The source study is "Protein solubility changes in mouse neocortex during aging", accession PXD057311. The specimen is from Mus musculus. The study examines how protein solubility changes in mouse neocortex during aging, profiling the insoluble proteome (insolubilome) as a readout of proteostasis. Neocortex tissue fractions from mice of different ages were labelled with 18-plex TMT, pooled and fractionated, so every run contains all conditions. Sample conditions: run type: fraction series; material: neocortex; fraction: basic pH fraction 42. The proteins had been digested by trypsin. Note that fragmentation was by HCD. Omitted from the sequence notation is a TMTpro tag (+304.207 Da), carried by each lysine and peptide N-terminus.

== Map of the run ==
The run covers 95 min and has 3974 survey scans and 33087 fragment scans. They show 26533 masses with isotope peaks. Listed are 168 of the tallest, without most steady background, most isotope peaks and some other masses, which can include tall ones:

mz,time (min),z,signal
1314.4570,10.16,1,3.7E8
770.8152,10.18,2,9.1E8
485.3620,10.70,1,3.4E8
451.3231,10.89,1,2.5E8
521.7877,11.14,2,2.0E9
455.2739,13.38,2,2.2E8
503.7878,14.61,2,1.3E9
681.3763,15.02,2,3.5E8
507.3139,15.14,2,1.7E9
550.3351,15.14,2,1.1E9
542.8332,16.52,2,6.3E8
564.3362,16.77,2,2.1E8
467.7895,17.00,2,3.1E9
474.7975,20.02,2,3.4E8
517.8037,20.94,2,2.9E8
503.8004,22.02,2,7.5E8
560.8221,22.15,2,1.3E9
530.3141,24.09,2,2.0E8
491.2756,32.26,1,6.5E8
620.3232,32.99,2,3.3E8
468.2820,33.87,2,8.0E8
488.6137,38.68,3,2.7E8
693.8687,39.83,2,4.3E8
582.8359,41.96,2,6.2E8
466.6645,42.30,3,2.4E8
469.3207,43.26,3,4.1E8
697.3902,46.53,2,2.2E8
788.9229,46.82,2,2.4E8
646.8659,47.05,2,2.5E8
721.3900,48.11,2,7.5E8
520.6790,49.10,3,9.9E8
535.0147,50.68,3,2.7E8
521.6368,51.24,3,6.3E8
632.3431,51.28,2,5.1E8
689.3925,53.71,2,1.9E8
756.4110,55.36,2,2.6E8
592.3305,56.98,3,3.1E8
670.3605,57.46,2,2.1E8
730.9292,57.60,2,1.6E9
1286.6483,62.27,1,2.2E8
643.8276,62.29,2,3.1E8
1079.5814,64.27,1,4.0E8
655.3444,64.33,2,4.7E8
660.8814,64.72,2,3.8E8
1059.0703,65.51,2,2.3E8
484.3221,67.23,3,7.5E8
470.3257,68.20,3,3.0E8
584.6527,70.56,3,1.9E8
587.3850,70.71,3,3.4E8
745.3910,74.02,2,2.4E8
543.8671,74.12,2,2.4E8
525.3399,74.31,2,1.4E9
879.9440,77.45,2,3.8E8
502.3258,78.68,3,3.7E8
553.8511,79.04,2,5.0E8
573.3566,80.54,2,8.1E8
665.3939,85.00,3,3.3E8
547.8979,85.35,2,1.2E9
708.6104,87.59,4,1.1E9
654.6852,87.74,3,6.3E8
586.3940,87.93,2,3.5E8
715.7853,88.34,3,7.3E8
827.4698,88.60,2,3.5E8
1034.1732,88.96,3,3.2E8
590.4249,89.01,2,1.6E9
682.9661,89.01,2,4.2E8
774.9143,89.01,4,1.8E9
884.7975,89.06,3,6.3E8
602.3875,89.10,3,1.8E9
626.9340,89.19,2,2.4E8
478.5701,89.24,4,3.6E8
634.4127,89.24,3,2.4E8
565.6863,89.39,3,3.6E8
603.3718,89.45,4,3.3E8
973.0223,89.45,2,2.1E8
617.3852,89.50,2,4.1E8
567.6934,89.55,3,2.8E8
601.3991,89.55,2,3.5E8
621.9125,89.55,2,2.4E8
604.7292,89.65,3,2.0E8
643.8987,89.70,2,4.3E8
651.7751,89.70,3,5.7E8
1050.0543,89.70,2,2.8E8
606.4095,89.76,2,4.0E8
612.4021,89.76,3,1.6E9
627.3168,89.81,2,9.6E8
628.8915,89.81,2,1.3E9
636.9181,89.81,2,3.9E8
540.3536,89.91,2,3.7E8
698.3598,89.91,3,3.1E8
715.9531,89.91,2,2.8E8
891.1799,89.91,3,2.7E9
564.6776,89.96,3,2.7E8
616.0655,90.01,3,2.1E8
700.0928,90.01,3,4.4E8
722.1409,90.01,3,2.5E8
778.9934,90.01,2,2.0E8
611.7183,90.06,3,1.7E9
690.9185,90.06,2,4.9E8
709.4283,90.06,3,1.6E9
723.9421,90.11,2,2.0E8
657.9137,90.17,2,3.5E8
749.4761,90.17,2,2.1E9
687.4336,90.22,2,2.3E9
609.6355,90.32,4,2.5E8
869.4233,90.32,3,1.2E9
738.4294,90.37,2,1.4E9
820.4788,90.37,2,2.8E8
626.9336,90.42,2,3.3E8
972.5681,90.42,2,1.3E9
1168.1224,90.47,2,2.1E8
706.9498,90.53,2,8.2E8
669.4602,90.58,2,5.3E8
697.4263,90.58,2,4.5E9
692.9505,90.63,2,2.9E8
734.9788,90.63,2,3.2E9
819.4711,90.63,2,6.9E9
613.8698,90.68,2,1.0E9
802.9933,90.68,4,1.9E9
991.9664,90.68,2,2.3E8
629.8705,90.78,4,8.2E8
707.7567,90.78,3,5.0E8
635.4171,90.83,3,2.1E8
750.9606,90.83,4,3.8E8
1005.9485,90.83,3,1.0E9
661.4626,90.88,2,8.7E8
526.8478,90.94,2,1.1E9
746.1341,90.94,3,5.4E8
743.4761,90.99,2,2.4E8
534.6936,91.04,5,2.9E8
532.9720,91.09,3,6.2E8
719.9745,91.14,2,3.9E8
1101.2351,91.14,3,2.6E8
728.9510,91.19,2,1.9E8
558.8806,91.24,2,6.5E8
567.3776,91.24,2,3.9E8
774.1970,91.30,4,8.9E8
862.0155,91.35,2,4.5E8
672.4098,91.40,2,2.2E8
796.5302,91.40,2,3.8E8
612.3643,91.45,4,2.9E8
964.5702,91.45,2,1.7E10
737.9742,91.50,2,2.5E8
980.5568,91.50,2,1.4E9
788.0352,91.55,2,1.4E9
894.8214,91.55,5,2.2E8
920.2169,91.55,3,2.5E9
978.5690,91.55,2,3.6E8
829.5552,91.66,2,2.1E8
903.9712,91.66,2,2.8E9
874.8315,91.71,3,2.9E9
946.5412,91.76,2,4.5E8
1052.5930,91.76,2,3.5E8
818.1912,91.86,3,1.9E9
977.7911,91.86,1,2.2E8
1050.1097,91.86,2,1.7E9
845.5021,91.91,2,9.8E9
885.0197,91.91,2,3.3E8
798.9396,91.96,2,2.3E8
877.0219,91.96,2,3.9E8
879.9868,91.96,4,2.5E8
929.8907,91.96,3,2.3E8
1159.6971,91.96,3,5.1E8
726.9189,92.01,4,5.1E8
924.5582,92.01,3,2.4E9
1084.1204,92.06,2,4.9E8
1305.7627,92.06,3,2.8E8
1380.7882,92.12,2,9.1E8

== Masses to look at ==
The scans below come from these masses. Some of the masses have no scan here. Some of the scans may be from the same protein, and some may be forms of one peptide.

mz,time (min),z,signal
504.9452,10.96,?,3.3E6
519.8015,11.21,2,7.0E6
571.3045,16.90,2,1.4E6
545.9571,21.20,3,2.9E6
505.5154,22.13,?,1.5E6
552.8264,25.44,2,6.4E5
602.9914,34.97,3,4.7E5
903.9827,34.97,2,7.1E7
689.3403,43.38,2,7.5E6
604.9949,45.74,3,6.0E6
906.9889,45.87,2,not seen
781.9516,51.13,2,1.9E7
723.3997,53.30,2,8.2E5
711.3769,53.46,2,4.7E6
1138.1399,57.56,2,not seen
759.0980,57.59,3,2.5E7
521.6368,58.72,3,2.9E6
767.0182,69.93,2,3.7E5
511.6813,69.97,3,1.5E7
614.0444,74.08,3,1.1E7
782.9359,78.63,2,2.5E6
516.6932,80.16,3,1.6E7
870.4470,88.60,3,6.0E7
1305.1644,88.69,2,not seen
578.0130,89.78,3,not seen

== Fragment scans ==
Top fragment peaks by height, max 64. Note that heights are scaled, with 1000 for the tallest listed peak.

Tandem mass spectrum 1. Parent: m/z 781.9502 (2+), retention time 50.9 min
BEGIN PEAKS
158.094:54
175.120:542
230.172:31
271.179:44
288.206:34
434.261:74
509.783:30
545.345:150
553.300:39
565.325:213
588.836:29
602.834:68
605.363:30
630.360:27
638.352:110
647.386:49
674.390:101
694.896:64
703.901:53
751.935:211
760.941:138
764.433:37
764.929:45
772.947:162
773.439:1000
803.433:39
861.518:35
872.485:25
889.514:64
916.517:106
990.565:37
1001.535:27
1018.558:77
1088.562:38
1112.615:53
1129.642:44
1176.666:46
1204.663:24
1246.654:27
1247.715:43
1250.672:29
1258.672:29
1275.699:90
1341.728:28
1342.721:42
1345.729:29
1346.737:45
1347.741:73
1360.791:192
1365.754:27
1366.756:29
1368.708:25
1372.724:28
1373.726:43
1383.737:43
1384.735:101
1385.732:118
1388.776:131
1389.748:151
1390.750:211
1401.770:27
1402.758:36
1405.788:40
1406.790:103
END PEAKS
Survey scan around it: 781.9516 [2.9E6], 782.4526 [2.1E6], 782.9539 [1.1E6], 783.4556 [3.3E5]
Fragment matches: {"158.094": "y1-NH3", "175.120": "y1", "271.179": "y2-NH3", "288.206": "y2", "434.261": "b1", "509.783": "b6^2+", "545.345": "y5", "553.300": "b7^2+", "565.325": "y10^2+", "602.834": "b8^2+", "630.360": "b3-NH3", "638.352": "b9^2+", "647.386": "b3", "674.390": "y6", "694.896": "b10^2+", "772.947": "prec-H2O^2+", "773.439": "prec-NH3^2+", "803.433": "y7", "861.518": "a5", "872.485": "b5-NH3", "889.514": "b5", "916.517": "y8", "990.565": "a6", "1001.535": "b6-NH3", "1018.558": "b6", "1088.562": "b7-NH3", "1112.615": "y10-NH3", "1129.642": "y10", "1176.666": "a8", "1204.663": "b8", "1258.672": "b9-NH3", "1275.699": "b9", "1360.791": "a10", "1388.776": "b10"}
Peptide call: EGRLEESVALR
Match confidence: confident, 99%

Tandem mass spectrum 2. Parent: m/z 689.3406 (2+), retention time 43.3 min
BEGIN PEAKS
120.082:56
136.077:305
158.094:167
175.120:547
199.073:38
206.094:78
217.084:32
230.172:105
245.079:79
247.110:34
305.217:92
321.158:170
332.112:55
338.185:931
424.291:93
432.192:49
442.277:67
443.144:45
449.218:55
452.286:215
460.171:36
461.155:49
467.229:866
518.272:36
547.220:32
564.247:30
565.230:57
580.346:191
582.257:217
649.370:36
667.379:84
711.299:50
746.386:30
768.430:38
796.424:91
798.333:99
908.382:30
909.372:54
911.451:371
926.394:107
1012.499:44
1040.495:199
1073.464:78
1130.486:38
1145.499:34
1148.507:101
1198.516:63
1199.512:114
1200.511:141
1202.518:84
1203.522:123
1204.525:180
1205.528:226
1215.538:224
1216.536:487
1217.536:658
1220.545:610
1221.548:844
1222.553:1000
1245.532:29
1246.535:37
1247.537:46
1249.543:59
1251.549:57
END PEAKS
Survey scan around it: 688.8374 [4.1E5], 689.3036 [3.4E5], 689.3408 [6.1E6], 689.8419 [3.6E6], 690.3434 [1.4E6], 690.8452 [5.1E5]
Fragment matches: {"120.082": "Imm-F", "136.077": "Imm-Y", "158.094": "y1-NH3", "175.120": "y1", "199.073": "internal SE-H2O", "217.084": "internal SE", "245.079": "internal ED", "305.217": "cleaved tag", "321.158": "y2-NH3", "332.112": "internal SED", "338.185": "y2", "424.291": "a1", "449.218": "y3-H2O", "452.286": "b1", "460.171": "internal QSED", "461.155": "internal SEDE", "467.229": "y3", "564.247": "y4-H2O", "565.230": "y4-NH3", "580.346": "b2", "582.257": "y4", "649.370": "b3-H2O", "667.379": "b3", "711.299": "y5", "768.430": "a4", "796.424": "b4", "798.333": "y6", "908.382": "y7-H2O", "909.372": "y7-NH3", "911.451": "b5", "926.394": "y7", "1012.499": "a6", "1040.495": "b6"}
Peptide call: FQSEDEYR
Match confidence: confident, 99%

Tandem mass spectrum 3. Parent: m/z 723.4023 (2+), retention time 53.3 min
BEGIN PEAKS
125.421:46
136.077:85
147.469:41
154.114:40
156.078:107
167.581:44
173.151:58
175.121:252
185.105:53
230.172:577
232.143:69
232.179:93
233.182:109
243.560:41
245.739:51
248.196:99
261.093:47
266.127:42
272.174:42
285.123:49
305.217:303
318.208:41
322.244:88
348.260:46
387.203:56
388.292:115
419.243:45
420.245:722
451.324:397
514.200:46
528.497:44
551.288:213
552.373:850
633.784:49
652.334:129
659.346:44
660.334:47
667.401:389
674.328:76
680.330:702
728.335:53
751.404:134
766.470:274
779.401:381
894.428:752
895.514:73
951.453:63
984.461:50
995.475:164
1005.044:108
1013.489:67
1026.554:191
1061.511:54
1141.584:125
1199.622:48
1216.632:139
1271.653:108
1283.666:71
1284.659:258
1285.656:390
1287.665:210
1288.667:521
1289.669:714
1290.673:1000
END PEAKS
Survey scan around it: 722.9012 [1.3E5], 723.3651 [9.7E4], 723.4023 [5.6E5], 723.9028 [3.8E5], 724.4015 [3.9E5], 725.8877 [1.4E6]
Fragment matches: {"261.093": "internal ME", "305.217": "cleaved tag", "420.245": "b1", "451.324": "y1", "551.288": "b2", "552.373": "y2", "652.334": "a3", "667.401": "y3", "680.330": "b3", "751.404": "a4", "766.470": "y4", "779.401": "b4", "894.428": "b5", "895.514": "y5", "995.475": "b6", "1026.554": "y6"}
Peptide call: DMEVDTK
Match confidence: confident, 99%

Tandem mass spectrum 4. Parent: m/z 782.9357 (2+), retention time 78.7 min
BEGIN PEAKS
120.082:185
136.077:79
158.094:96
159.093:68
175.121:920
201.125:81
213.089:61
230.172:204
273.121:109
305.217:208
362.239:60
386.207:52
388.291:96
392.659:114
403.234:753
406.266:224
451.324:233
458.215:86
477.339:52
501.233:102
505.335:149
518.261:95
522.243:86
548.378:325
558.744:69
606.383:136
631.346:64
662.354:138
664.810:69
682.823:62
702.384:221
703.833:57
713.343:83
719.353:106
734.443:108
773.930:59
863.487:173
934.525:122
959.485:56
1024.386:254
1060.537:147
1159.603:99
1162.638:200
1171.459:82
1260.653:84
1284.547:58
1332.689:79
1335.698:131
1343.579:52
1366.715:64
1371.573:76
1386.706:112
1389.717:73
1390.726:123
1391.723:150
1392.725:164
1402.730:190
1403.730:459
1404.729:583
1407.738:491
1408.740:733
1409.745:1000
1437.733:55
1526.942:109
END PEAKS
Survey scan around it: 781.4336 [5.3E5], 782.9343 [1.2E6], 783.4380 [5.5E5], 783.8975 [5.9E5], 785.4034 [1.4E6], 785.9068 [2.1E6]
Fragment matches: {"158.094": "y1-NH3", "175.121": "y1", "273.121": "y2-NH3", "305.217": "cleaved tag", "386.207": "y3-NH3", "403.234": "y3", "406.266": "b1", "477.339": "a2", "501.233": "y4-NH3", "505.335": "b2", "518.261": "y4", "606.383": "b3", "631.346": "y5", "702.384": "y6", "734.443": "b4", "773.930": "prec-H2O^2+", "863.487": "b5", "934.525": "b6", "959.485": "y8", "1060.537": "y9", "1159.603": "y10", "1162.638": "b8"}
Peptide call: TVTQEALDLDR
Match confidence: confident, 99%

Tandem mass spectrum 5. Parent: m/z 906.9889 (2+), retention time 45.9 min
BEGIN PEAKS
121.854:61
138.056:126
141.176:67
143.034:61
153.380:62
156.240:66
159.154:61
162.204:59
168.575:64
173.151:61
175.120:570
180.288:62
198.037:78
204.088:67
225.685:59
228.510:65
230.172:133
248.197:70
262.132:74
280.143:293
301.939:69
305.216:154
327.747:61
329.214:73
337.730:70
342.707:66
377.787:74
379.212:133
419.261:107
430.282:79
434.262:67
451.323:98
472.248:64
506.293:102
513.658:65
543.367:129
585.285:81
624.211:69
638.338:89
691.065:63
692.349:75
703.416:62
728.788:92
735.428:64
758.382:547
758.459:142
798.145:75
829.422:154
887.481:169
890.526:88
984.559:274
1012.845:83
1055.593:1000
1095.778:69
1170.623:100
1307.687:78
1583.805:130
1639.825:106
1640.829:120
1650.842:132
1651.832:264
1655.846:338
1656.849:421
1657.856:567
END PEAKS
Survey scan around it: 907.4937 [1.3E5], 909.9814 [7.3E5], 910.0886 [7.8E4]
Fragment matches: {"175.120": "y1", "305.216": "cleaved tag", "419.261": "b2", "430.282": "y4", "506.293": "b3", "543.367": "y5", "585.285": "b9^2+", "692.349": "b11^2+", "758.382": "b5", "758.459": "y7", "829.422": "b6", "984.559": "y9", "1055.593": "y10", "1170.623": "y11", "1307.687": "y12"}
Peptide call: GGSHDAPENTLAAIR
Match confidence: confident, 99%

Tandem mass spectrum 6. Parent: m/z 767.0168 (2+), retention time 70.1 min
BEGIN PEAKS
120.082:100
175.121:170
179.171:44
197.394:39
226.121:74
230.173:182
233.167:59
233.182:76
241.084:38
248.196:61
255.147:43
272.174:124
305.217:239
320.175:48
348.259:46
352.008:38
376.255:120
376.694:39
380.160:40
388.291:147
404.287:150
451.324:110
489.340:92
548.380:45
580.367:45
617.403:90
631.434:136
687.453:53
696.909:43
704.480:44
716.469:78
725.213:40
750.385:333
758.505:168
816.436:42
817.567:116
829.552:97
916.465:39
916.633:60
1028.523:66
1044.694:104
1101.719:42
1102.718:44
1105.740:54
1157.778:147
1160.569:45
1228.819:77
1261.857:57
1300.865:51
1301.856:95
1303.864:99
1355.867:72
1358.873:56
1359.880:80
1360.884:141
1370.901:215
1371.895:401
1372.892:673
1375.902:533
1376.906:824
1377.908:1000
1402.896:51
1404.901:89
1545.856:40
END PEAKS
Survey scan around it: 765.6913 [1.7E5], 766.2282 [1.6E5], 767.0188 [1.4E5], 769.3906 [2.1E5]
Fragment matches: {"175.121": "y1", "255.147": "y2-NH3", "272.174": "y2", "305.217": "cleaved tag", "348.259": "a1", "376.255": "b1", "489.340": "b2", "617.403": "b3", "631.434": "b6^2+", "687.453": "y3-NH3", "704.480": "y3", "716.469": "b4", "758.505": "prec-NH3^2+", "817.567": "y4", "829.552": "b5", "916.633": "y5", "1044.694": "y6", "1157.778": "y7", "1261.857": "b6"}
Peptide call: ALQVLKPR
Match confidence: confident, 99%

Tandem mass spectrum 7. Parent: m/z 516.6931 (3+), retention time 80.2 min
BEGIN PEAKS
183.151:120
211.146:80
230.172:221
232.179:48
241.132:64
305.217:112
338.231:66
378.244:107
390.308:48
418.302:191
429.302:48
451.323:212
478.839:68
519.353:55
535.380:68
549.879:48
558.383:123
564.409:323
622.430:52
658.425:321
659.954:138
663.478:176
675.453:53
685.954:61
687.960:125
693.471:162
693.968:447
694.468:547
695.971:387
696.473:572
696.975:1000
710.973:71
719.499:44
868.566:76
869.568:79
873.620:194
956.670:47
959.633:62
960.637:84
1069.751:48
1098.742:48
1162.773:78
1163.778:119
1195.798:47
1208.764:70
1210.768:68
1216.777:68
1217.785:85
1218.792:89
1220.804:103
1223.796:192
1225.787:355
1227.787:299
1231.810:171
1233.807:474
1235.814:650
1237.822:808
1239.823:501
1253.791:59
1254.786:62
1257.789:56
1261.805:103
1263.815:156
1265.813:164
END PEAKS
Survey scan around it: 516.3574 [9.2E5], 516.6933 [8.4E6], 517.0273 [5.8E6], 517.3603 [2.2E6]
Fragment matches: {"305.217": "cleaved tag", "338.231": "b3^2+", "378.244": "b4-NH3^2+", "390.308": "a1", "418.302": "b1", "451.323": "y1", "519.353": "b2", "564.409": "y2", "658.425": "b3-NH3", "663.478": "y3", "675.453": "b3", "868.566": "b5-NH3", "869.568": "b5-NH3 isotope", "873.620": "y5"}
Peptide call: LTRPLVLK
Match confidence: confident, 99%

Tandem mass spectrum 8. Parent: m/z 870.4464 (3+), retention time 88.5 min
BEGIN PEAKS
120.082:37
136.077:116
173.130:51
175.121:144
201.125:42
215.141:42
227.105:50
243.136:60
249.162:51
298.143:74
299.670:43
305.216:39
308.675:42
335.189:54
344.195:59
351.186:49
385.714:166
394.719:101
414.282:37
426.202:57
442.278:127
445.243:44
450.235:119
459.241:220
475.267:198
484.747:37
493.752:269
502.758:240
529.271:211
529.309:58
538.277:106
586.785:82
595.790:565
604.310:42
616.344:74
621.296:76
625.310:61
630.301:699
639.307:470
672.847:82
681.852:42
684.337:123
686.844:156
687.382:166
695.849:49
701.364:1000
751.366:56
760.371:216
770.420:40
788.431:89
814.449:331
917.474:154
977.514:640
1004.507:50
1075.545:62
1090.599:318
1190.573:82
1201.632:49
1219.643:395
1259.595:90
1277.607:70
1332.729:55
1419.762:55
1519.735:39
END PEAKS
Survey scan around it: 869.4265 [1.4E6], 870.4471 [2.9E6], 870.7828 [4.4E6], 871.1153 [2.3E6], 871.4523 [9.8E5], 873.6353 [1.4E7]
Fragment matches: {"136.077": "Imm-Y", "173.130": "internal SI-CO", "175.121": "y1", "201.125": "internal SI", "215.141": "internal IE-CO", "227.105": "internal PE", "243.136": "internal IE", "298.143": "internal PEA", "299.670": "b3-H2O^2+", "305.216": "cleaved tag", "308.675": "b3^2+", "335.189": "b4-H2O^2+", "344.195": "b4^2+", "351.186": "y6^2+", "385.714": "b5-H2O^2+", "394.719": "b5^2+", "414.282": "a1", "426.202": "internal PEAQ", "442.278": "b1", "450.235": "b6-H2O^2+", "459.241": "b6^2+", "475.267": "y4", "493.752": "b7-H2O^2+", "502.758": "b7^2+", "529.271": "b8-H2O^2+", "529.309": "b2", "538.277": "b8^2+", "586.785": "b9-H2O^2+", "595.790": "b9^2+", "604.310": "y5", "616.344": "b3", "630.301": "b10-H2O^2+", "639.307": "b10^2+", "684.337": "y6-NH3", "686.844": "b11-H2O^2+", "687.382": "b4", "695.849": "b11^2+", "701.364": "y6", "751.366": "b12-H2O^2+", "760.371": "b12^2+", "770.420": "b5-H2O", "788.431": "b5", "814.449": "y7", "917.474": "b6", "977.514": "y8", "1004.507": "b7", "1075.545": "b8", "1090.599": "y9", "1190.573": "b9", "1201.632": "y10-H2O", "1219.643": "y10", "1259.595": "b10-H2O", "1277.607": "b10", "1332.729": "y11", "1419.762": "y12", "1519.735": "b12"}
Peptide call: HSSATESADSIEIYIPEAQTR
Match confidence: confident, 99%

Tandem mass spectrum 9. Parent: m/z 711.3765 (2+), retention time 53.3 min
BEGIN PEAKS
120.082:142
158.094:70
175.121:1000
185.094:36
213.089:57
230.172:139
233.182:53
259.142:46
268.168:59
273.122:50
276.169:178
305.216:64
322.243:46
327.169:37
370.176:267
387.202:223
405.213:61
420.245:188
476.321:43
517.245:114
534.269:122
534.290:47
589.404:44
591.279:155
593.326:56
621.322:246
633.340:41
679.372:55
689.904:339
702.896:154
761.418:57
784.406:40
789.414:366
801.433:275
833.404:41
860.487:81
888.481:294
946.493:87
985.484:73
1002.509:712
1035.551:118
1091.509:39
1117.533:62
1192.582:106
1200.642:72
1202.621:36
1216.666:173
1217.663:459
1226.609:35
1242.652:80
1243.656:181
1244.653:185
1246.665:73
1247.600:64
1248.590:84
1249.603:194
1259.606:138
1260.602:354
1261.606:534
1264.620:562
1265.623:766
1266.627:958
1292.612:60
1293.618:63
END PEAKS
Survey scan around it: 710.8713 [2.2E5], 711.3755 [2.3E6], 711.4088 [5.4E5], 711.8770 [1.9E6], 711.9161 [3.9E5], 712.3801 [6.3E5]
Fragment matches: {"120.082": "Imm-F", "158.094": "y1-NH3", "175.121": "y1", "268.168": "internal PAV", "273.122": "y2-NH3", "305.216": "cleaved tag", "370.176": "y3-NH3", "387.202": "y3", "420.245": "b1", "517.245": "y4-NH3", "534.269": "y4", "534.290": "b2", "593.326": "a3", "621.322": "b3", "633.340": "y5", "761.418": "a5", "784.406": "y7-NH3", "789.414": "b5", "801.433": "y7", "860.487": "a6", "888.481": "b6", "985.484": "y9-NH3", "1002.509": "y9", "1035.551": "b7"}
Peptide call: DNSPAVFPDR
Match confidence: confident, 99%

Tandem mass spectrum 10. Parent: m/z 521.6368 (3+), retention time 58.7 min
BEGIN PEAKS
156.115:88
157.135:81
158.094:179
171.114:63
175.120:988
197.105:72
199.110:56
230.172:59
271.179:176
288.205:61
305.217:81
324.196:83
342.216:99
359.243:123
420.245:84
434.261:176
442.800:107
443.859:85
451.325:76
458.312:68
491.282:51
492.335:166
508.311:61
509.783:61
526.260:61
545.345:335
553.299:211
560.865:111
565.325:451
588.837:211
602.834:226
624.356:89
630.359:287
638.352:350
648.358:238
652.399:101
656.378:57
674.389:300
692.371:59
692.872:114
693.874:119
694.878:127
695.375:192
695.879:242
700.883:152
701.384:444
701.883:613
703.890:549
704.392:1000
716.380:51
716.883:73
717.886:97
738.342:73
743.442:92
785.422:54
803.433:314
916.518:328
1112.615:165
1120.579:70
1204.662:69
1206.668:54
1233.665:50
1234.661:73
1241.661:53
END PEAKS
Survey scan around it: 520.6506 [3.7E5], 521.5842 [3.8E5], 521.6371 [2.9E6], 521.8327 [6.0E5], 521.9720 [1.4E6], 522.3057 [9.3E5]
Same neutral mass as scan 1, at another charge, but 8 min later. Recurring here: scan 1's b9^2+, y1, y2, y5, y6, y7, y8 and y10^2+.
Fragment matches: {"158.094": "y1-NH3", "171.114": "internal VA", "175.120": "y1", "271.179": "y2-NH3", "288.205": "y2", "305.217": "cleaved tag", "324.196": "b3^2+", "342.216": "y3-NH3", "359.243": "y3", "434.261": "b1", "458.312": "y4", "491.282": "b2", "509.783": "b6^2+", "545.345": "y5", "553.299": "b7^2+", "565.325": "y10^2+", "602.834": "b8^2+", "630.359": "b3-NH3", "638.352": "b9^2+", "656.378": "y6-H2O", "674.389": "y6", "743.442": "b4-NH3", "785.422": "y7-H2O", "803.433": "y7", "916.518": "y8", "1112.615": "y10-NH3", "1204.662": "b8"}
Peptide call: EGRLEESVALR
Match confidence: confident, 99%

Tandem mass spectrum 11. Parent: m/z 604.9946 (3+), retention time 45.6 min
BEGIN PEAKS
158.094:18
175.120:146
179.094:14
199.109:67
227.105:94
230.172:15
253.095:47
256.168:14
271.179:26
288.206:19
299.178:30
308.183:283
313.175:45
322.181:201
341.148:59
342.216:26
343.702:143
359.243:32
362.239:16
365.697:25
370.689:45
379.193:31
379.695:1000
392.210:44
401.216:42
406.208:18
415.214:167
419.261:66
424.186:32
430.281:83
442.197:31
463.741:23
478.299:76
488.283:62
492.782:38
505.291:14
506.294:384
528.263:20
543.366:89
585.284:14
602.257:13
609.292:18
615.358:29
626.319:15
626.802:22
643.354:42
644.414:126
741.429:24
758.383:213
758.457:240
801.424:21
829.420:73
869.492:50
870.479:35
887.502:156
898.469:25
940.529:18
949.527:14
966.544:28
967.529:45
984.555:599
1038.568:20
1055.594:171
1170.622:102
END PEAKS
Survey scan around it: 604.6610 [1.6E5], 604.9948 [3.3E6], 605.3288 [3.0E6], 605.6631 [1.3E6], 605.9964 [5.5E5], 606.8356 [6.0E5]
The same neutral mass as scan 5, in a different charge state and at about the same time. Shared peaks include scan 5's b9^2+, y1, y4, y5, y7, y9, y10 and y11.
Fragment matches: {"158.094": "y1-NH3", "175.120": "y1", "199.109": "internal PE-CO", "227.105": "internal PE", "253.095": "internal HD", "256.168": "internal LAA", "271.179": "y2-NH3", "288.206": "y2", "313.175": "b4-H2O^2+", "322.181": "b4^2+", "341.148": "internal PEN", "342.216": "y3-NH3", "359.243": "y3", "362.239": "b1", "370.689": "b5-H2O^2+", "379.695": "b5^2+", "406.208": "b6-H2O^2+", "415.214": "b6^2+", "419.261": "b2", "430.281": "y4", "442.197": "internal PENT", "463.741": "b7^2+", "478.299": "a3", "488.283": "b3-H2O", "492.782": "y9^2+", "506.294": "b3", "528.263": "b8^2+", "543.366": "y5", "585.284": "b9^2+", "615.358": "a4", "626.319": "internal PENTLA", "626.802": "b10-H2O^2+", "643.354": "b4", "644.414": "y6", "741.429": "y7-NH3", "758.383": "b5", "758.457": "y7", "801.424": "a6", "829.420": "b6", "869.492": "y8-H2O", "870.479": "y8-NH3", "887.502": "y8", "966.544": "y9-H2O", "967.529": "y9-NH3", "984.555": "y9", "1038.568": "y10-NH3", "1055.594": "y10", "1170.622": "y11"}
Peptide call: GGSHDAPENTLAAIR
Match confidence: confident, 99%

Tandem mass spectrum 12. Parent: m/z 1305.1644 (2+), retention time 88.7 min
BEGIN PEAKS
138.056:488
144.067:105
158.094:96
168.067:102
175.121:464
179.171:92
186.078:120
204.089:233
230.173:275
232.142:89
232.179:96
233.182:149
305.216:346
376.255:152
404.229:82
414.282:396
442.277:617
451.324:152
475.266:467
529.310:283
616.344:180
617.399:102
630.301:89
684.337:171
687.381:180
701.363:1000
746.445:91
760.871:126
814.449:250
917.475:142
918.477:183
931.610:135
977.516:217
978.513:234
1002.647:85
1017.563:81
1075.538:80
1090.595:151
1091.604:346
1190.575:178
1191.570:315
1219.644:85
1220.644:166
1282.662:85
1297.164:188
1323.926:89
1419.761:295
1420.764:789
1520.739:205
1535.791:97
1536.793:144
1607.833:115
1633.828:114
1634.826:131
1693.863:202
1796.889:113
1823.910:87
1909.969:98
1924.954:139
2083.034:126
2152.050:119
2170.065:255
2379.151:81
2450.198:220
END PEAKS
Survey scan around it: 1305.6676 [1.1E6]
The same neutral mass as scan 8, in a different charge state and at about the same time. Recurring here: that scan's y1, y4, y6, y7, y8, y9, y10 and y12.
Fragment matches: {"158.094": "y1-NH3", "175.121": "y1", "305.216": "cleaved tag", "404.229": "y3", "414.282": "a1", "442.277": "b1", "475.266": "y4", "529.310": "b2", "616.344": "b3", "630.301": "b10-H2O^2+", "684.337": "y6-NH3", "687.381": "b4", "701.363": "y6", "814.449": "y7", "917.475": "b6", "977.516": "y8", "978.513": "y8 isotope", "1075.538": "b8", "1090.595": "y9", "1190.575": "b9", "1219.644": "y10", "1419.761": "y12"}
Peptide call: HSSATESADSIEIYIPEAQTR
Match confidence: confident, 99%

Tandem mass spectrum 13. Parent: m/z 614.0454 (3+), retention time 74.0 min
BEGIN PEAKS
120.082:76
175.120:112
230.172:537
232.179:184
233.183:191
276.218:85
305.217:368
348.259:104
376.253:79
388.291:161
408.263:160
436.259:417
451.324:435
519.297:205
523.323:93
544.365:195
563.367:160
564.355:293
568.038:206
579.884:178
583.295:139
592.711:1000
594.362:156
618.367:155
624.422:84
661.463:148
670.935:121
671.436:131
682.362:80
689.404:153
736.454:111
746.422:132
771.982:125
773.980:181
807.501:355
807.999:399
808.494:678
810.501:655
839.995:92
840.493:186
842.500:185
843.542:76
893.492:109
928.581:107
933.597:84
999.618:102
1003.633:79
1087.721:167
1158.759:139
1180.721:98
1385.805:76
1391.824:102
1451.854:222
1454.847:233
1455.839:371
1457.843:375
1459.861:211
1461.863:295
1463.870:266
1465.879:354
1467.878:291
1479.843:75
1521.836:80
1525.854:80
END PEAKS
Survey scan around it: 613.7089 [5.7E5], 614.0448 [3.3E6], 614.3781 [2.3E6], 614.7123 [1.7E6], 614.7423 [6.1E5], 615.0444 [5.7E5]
Fragment matches: {"120.082": "Imm-F", "305.217": "cleaved tag", "408.263": "a1", "436.259": "b1", "451.324": "y1", "519.297": "b2-CH4SO", "544.365": "y4^2+", "579.884": "y5^2+", "583.295": "b2", "592.711": "prec-CH4SO^3+", "618.367": "b3-CH4SO", "682.362": "b3", "689.404": "b4-CH4SO", "746.422": "b5-CH4SO", "893.492": "b6-CH4SO", "1087.721": "y4", "1158.759": "y5"}
Peptide call: MM[Oxidation]VAGFKK
Match confidence: fairly confident, 90%

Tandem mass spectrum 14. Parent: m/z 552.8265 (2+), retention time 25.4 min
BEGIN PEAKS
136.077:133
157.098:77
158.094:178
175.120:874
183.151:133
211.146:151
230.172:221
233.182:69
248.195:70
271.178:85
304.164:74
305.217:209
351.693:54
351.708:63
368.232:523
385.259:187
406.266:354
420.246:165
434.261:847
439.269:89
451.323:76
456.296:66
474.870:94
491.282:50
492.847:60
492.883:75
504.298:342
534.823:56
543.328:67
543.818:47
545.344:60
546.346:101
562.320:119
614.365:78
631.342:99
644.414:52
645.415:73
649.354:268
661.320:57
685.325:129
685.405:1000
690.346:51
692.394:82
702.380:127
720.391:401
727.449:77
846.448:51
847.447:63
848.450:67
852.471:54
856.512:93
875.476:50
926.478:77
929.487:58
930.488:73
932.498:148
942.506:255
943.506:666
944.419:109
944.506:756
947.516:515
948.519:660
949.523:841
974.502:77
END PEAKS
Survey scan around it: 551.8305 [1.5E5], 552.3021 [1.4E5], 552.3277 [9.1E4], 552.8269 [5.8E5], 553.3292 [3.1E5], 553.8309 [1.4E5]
Fragment matches: {"158.094": "y1-NH3", "175.120": "y1", "271.178": "y2-NH3", "305.217": "cleaved tag", "368.232": "y3-NH3", "385.259": "y3", "420.246": "b1", "439.269": "y4-NH3", "456.296": "y4", "491.282": "b2", "543.328": "y5", "543.818": "prec-H2O^2+", "562.320": "b3", "614.365": "y6", "631.342": "b4-H2O", "649.354": "b4", "685.405": "y7", "692.394": "a5", "702.380": "b5-H2O", "720.391": "b5"}
Peptide call: DAASAPLR
Match confidence: confident, 99%

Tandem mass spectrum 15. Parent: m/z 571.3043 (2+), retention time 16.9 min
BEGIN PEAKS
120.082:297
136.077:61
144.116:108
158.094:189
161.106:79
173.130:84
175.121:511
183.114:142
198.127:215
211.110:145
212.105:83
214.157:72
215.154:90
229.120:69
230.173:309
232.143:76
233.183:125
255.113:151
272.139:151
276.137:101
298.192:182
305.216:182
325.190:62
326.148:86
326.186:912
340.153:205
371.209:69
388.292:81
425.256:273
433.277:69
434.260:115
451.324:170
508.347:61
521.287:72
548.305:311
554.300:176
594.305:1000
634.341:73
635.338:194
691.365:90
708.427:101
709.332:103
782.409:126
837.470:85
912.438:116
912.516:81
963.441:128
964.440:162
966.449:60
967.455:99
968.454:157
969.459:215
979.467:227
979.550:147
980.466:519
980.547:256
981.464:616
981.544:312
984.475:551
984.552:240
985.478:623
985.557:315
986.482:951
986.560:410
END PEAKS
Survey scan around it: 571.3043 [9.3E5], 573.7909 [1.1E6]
Fragment matches: {"120.082": "Imm-F", "158.094": "y1-NH3", "175.121": "y1", "232.143": "y2", "305.216": "cleaved tag", "433.277": "b1", "548.305": "b2", "594.305": "y5", "635.338": "b3", "709.332": "y6", "782.409": "b4"}
Peptide call: QDSFQGR
Match confidence: confident, 99%

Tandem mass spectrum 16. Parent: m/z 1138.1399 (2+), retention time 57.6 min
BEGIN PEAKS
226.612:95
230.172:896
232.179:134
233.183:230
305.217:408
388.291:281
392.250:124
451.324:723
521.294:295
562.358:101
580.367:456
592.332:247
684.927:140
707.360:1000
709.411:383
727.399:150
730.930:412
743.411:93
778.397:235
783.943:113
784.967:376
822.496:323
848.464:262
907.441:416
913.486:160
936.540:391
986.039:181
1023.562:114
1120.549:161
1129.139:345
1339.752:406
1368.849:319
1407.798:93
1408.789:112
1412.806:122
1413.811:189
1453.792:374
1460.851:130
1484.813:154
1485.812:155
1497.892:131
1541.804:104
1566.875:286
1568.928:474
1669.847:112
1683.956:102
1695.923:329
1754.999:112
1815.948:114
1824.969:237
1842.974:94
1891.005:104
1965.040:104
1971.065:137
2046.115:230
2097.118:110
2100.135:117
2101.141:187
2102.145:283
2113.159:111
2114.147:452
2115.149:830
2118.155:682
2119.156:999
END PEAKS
Fragment matches: {"305.217": "cleaved tag", "392.250": "b1", "451.324": "y1", "521.294": "b2", "562.358": "y2-H2O", "580.367": "y2", "592.332": "b3", "684.927": "y6^2+", "707.360": "b4", "709.411": "y3", "727.399": "b8^2+", "778.397": "b5", "783.943": "b9^2+", "784.967": "y8^2+", "822.496": "y4", "848.464": "b10^2+", "907.441": "b6", "936.540": "y5", "1129.139": "prec-H2O^2+", "1339.752": "b7", "1368.849": "y6", "1453.792": "b8", "1497.892": "y7", "1566.875": "b9", "1568.928": "y8", "1683.956": "y9", "1695.923": "b10", "1754.999": "y10", "1824.969": "b11"}
Peptide call: SEADAEKNLEEK
Match confidence: confident, 99%

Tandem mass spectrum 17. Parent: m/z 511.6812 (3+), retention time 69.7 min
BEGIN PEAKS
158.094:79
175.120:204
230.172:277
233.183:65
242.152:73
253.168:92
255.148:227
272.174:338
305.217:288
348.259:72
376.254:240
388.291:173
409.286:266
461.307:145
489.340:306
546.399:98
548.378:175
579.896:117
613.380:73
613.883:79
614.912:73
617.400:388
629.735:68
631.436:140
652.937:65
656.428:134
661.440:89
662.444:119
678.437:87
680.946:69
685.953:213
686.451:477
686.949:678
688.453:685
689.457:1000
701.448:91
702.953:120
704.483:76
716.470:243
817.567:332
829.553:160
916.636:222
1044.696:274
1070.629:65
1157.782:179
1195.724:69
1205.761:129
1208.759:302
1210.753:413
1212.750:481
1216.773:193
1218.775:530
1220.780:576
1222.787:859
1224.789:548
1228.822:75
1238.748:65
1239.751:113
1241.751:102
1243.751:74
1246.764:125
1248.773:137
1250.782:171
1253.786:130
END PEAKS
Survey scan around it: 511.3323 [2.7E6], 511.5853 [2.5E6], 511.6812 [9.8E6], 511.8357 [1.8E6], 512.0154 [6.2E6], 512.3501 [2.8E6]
The same neutral mass as scan 6, in a different charge state and at about the same time. Shared peaks include scan 6's b6^2+, y1, y2, y3, y4, y5, y6 and y7.
Fragment matches: {"158.094": "y1-NH3", "175.120": "y1", "255.148": "y2-NH3", "272.174": "y2", "305.217": "cleaved tag", "348.259": "a1", "376.254": "b1", "409.286": "y4^2+", "489.340": "b2", "617.400": "b3", "631.436": "b6^2+", "704.483": "y3", "716.470": "b4", "817.567": "y4", "829.553": "b5", "916.636": "y5", "1044.696": "y6", "1157.782": "y7"}
Peptide call: ALQVLKPR
Match confidence: confident, 99%

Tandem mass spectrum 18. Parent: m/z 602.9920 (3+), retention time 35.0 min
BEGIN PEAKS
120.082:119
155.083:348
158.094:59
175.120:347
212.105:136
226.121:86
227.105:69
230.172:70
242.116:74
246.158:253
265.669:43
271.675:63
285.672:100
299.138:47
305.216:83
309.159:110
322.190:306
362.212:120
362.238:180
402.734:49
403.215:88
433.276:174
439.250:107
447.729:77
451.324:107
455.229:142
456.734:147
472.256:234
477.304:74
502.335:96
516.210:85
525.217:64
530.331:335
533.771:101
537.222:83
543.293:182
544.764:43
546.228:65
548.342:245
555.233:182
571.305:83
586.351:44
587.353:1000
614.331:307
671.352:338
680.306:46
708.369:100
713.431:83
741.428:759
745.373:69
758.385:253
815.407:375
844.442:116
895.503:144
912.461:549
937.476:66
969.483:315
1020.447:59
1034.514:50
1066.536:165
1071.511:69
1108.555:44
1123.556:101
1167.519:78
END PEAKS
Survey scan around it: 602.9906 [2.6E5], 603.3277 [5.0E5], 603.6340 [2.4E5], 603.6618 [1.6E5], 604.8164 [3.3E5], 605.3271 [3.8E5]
Fragment matches: {"155.083": "internal GP", "158.094": "y1-NH3", "175.120": "y1", "212.105": "internal GPG", "226.121": "internal PAG", "227.105": "internal PE", "242.116": "internal PGS", "246.158": "y2", "299.138": "internal GPGS", "305.216": "cleaved tag", "309.159": "internal GPGP", "362.238": "b1", "447.729": "y10-H2O^2+", "455.229": "y4-NH3", "456.734": "y10^2+", "472.256": "y4", "502.335": "a3", "530.331": "b3", "533.771": "y12^2+", "543.293": "y5", "587.353": "b4", "614.331": "y6", "671.352": "y7", "713.431": "a6", "741.428": "b6", "758.385": "y8", "815.407": "y9", "895.503": "b8", "912.461": "y10", "969.483": "y11", "1066.536": "y12", "1123.556": "y13"}
Peptide call: GPAGPGPGPGSGAAPEAR
Match confidence: confident, 99%

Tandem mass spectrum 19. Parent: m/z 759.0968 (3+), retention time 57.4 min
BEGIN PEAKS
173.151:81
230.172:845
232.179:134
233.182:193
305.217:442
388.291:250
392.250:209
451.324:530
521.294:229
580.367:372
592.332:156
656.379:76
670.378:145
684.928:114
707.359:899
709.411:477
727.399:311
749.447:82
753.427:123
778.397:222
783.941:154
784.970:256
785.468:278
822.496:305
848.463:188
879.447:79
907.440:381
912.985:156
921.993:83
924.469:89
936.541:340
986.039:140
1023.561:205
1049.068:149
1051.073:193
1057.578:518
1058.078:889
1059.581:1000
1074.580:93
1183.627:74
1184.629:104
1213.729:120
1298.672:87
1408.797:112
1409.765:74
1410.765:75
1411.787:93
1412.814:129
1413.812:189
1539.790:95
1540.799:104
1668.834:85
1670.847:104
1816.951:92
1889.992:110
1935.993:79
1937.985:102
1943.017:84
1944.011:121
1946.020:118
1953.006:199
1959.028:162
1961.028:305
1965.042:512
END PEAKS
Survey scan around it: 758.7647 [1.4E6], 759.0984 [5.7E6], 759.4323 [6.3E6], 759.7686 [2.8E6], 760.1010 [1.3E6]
Same neutral mass as scan 16, at another charge and at about the same time. Recurring here: scan 16's b10^2+, y1, y2, y3, y4, y5, y6^2+ and y8^2+.
Fragment matches: {"305.217": "cleaved tag", "392.250": "b1", "451.324": "y1", "521.294": "b2", "580.367": "y2", "592.332": "b3", "670.378": "b7^2+", "684.928": "y6^2+", "707.359": "b4", "709.411": "y3", "727.399": "b8^2+", "749.447": "y7^2+", "753.427": "prec-NH3^3+", "778.397": "b5", "783.941": "b9^2+", "784.970": "y8^2+", "785.468": "y8^2+ isotope", "822.496": "y4", "848.463": "b10^2+", "879.447": "a6", "907.440": "b6", "912.985": "b11^2+", "936.541": "y5"}
Peptide call: SEADAEKNLEEK
Match confidence: confident, 99%

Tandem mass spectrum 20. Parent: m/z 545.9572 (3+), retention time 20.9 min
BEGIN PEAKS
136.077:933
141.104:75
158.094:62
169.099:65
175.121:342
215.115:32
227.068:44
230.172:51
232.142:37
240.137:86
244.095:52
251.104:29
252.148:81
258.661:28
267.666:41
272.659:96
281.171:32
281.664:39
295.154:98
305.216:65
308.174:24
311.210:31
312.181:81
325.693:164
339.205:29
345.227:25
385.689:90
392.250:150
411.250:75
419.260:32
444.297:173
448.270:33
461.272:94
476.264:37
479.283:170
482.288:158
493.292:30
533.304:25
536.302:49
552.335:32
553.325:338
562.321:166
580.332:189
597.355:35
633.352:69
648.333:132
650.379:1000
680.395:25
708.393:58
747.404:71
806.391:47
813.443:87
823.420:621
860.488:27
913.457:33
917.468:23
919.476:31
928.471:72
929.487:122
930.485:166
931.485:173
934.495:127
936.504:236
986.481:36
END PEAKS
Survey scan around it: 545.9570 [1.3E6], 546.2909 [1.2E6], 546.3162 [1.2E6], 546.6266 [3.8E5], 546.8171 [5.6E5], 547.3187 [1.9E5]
Fragment matches: {"136.077": "Imm-Y", "141.104": "internal PA-CO", "158.094": "y1-NH3", "169.099": "internal PA", "175.121": "y1", "240.137": "internal PAA", "244.095": "internal QD", "295.154": "y2-NH3", "305.216": "cleaved tag", "308.174": "internal AVH", "312.181": "y2", "325.693": "y6^2+", "339.205": "internal PAAV", "392.250": "b1", "411.250": "y3", "461.272": "b2-H2O", "476.264": "internal PAAVH", "479.283": "b2", "482.288": "y4", "536.302": "y5-NH3", "552.335": "a3", "553.325": "y5", "562.321": "b3-H2O", "580.332": "b3", "633.352": "y6-NH3", "650.379": "y6", "680.395": "a4", "708.393": "b4", "806.391": "b5-NH3", "813.443": "y7", "823.420": "b5", "928.471": "y8", "986.481": "b6"}
Peptide call: SSTQDYPAAVHR
Match confidence: confident, 99%
Probable co-eluting peptide: NNDVIGR, 2+, precursor 546.31. Ions: y2 232.142, y3 345.227, y4 444.297, b2 533.304, b3 648.333, b4 747.404, b5 860.488

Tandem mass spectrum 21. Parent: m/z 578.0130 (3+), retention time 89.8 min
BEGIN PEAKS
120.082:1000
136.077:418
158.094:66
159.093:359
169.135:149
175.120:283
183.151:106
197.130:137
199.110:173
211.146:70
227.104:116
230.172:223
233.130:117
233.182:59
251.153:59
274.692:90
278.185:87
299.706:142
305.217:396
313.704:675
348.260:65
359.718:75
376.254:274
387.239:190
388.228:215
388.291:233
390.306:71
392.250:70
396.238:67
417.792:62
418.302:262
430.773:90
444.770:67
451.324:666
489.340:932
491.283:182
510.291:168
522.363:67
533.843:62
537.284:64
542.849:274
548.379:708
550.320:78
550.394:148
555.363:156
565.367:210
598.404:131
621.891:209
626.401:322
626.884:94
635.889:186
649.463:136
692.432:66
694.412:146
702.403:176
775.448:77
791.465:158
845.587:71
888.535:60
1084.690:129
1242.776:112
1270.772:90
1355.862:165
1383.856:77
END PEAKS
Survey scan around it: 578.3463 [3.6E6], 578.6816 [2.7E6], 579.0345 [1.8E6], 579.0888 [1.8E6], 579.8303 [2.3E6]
Fragment matches: {"120.082": "Imm-F", "136.077": "Imm-Y", "251.153": "internal LH", "274.692": "y2^2+", "305.217": "cleaved tag", "313.704": "b3^2+", "348.260": "a1", "376.254": "b1", "387.239": "b4^2+", "451.324": "y1", "489.340": "b2", "510.291": "b6-H2O^2+", "548.379": "y2", "598.404": "a3", "626.401": "b3"}
Peptide call: ALHFYTFPK
Match confidence: confident, 99%

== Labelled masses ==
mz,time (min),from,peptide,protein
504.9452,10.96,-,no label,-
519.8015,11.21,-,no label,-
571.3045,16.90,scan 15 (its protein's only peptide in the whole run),QDSFQGR,Phactr3 (rests on one peptide)
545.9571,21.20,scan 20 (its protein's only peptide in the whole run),SSTQDYPAAVHR,Cobl (rests on one peptide)
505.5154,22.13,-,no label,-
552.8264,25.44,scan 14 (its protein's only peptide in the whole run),DAASAPLR,Dyrk1b (rests on one peptide)
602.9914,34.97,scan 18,GPAGPGPGPGSGAAPEAR,Dlgap3
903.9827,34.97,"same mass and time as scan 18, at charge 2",GPAGPGPGPGSGAAPEAR,Dlgap3
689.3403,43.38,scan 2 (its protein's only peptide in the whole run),FQSEDEYR,Jmy (rests on one peptide)
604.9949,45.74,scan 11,GGSHDAPENTLAAIR,Gde1
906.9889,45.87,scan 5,GGSHDAPENTLAAIR,Gde1
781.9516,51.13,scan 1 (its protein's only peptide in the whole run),EGRLEESVALR,Ppp3ca (rests on one peptide)
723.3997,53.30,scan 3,DMEVDTK,Gtf3c1
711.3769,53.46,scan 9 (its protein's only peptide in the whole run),DNSPAVFPDR,Ctdp1 (rests on one peptide)
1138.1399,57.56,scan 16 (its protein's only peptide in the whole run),SEADAEKNLEEK,Ncl (rests on one peptide)
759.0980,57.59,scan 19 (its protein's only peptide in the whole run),SEADAEKNLEEK,Ncl (rests on one peptide)
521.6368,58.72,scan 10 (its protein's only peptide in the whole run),EGRLEESVALR,Ppp3ca (rests on one peptide)
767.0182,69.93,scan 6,ALQVLKPR,Gde1
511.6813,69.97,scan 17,ALQVLKPR,Gde1
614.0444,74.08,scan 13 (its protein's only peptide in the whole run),MM[Oxidation]VAGFKK,Hnrnpu (rests on one peptide)
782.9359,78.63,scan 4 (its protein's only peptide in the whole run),TVTQEALDLDR,Stk11ip (rests on one peptide)
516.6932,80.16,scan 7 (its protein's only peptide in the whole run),LTRPLVLK,Cpne3 (rests on one peptide)
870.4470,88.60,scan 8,HSSATESADSIEIYIPEAQTR,Dlgap3
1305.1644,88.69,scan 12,HSSATESADSIEIYIPEAQTR,Dlgap3
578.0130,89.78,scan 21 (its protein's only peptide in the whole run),ALHFYTFPK,Thap11 (rests on one peptide)

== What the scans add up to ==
- Scans 5, 6, 11 and 17: 2 peptides of Glycerophosphodiester phosphodiesterase 1 (Gde1, Q9JL56). These scans cover residues 55-62 and 72-86 of its 331 residues.
- Scans 8, 12 and 18: 2 peptides of Disks large-associated protein 3 (Dlgap3, Q6PFD5). These scans cover residues 145-162 and 956-976 of its 977 residues.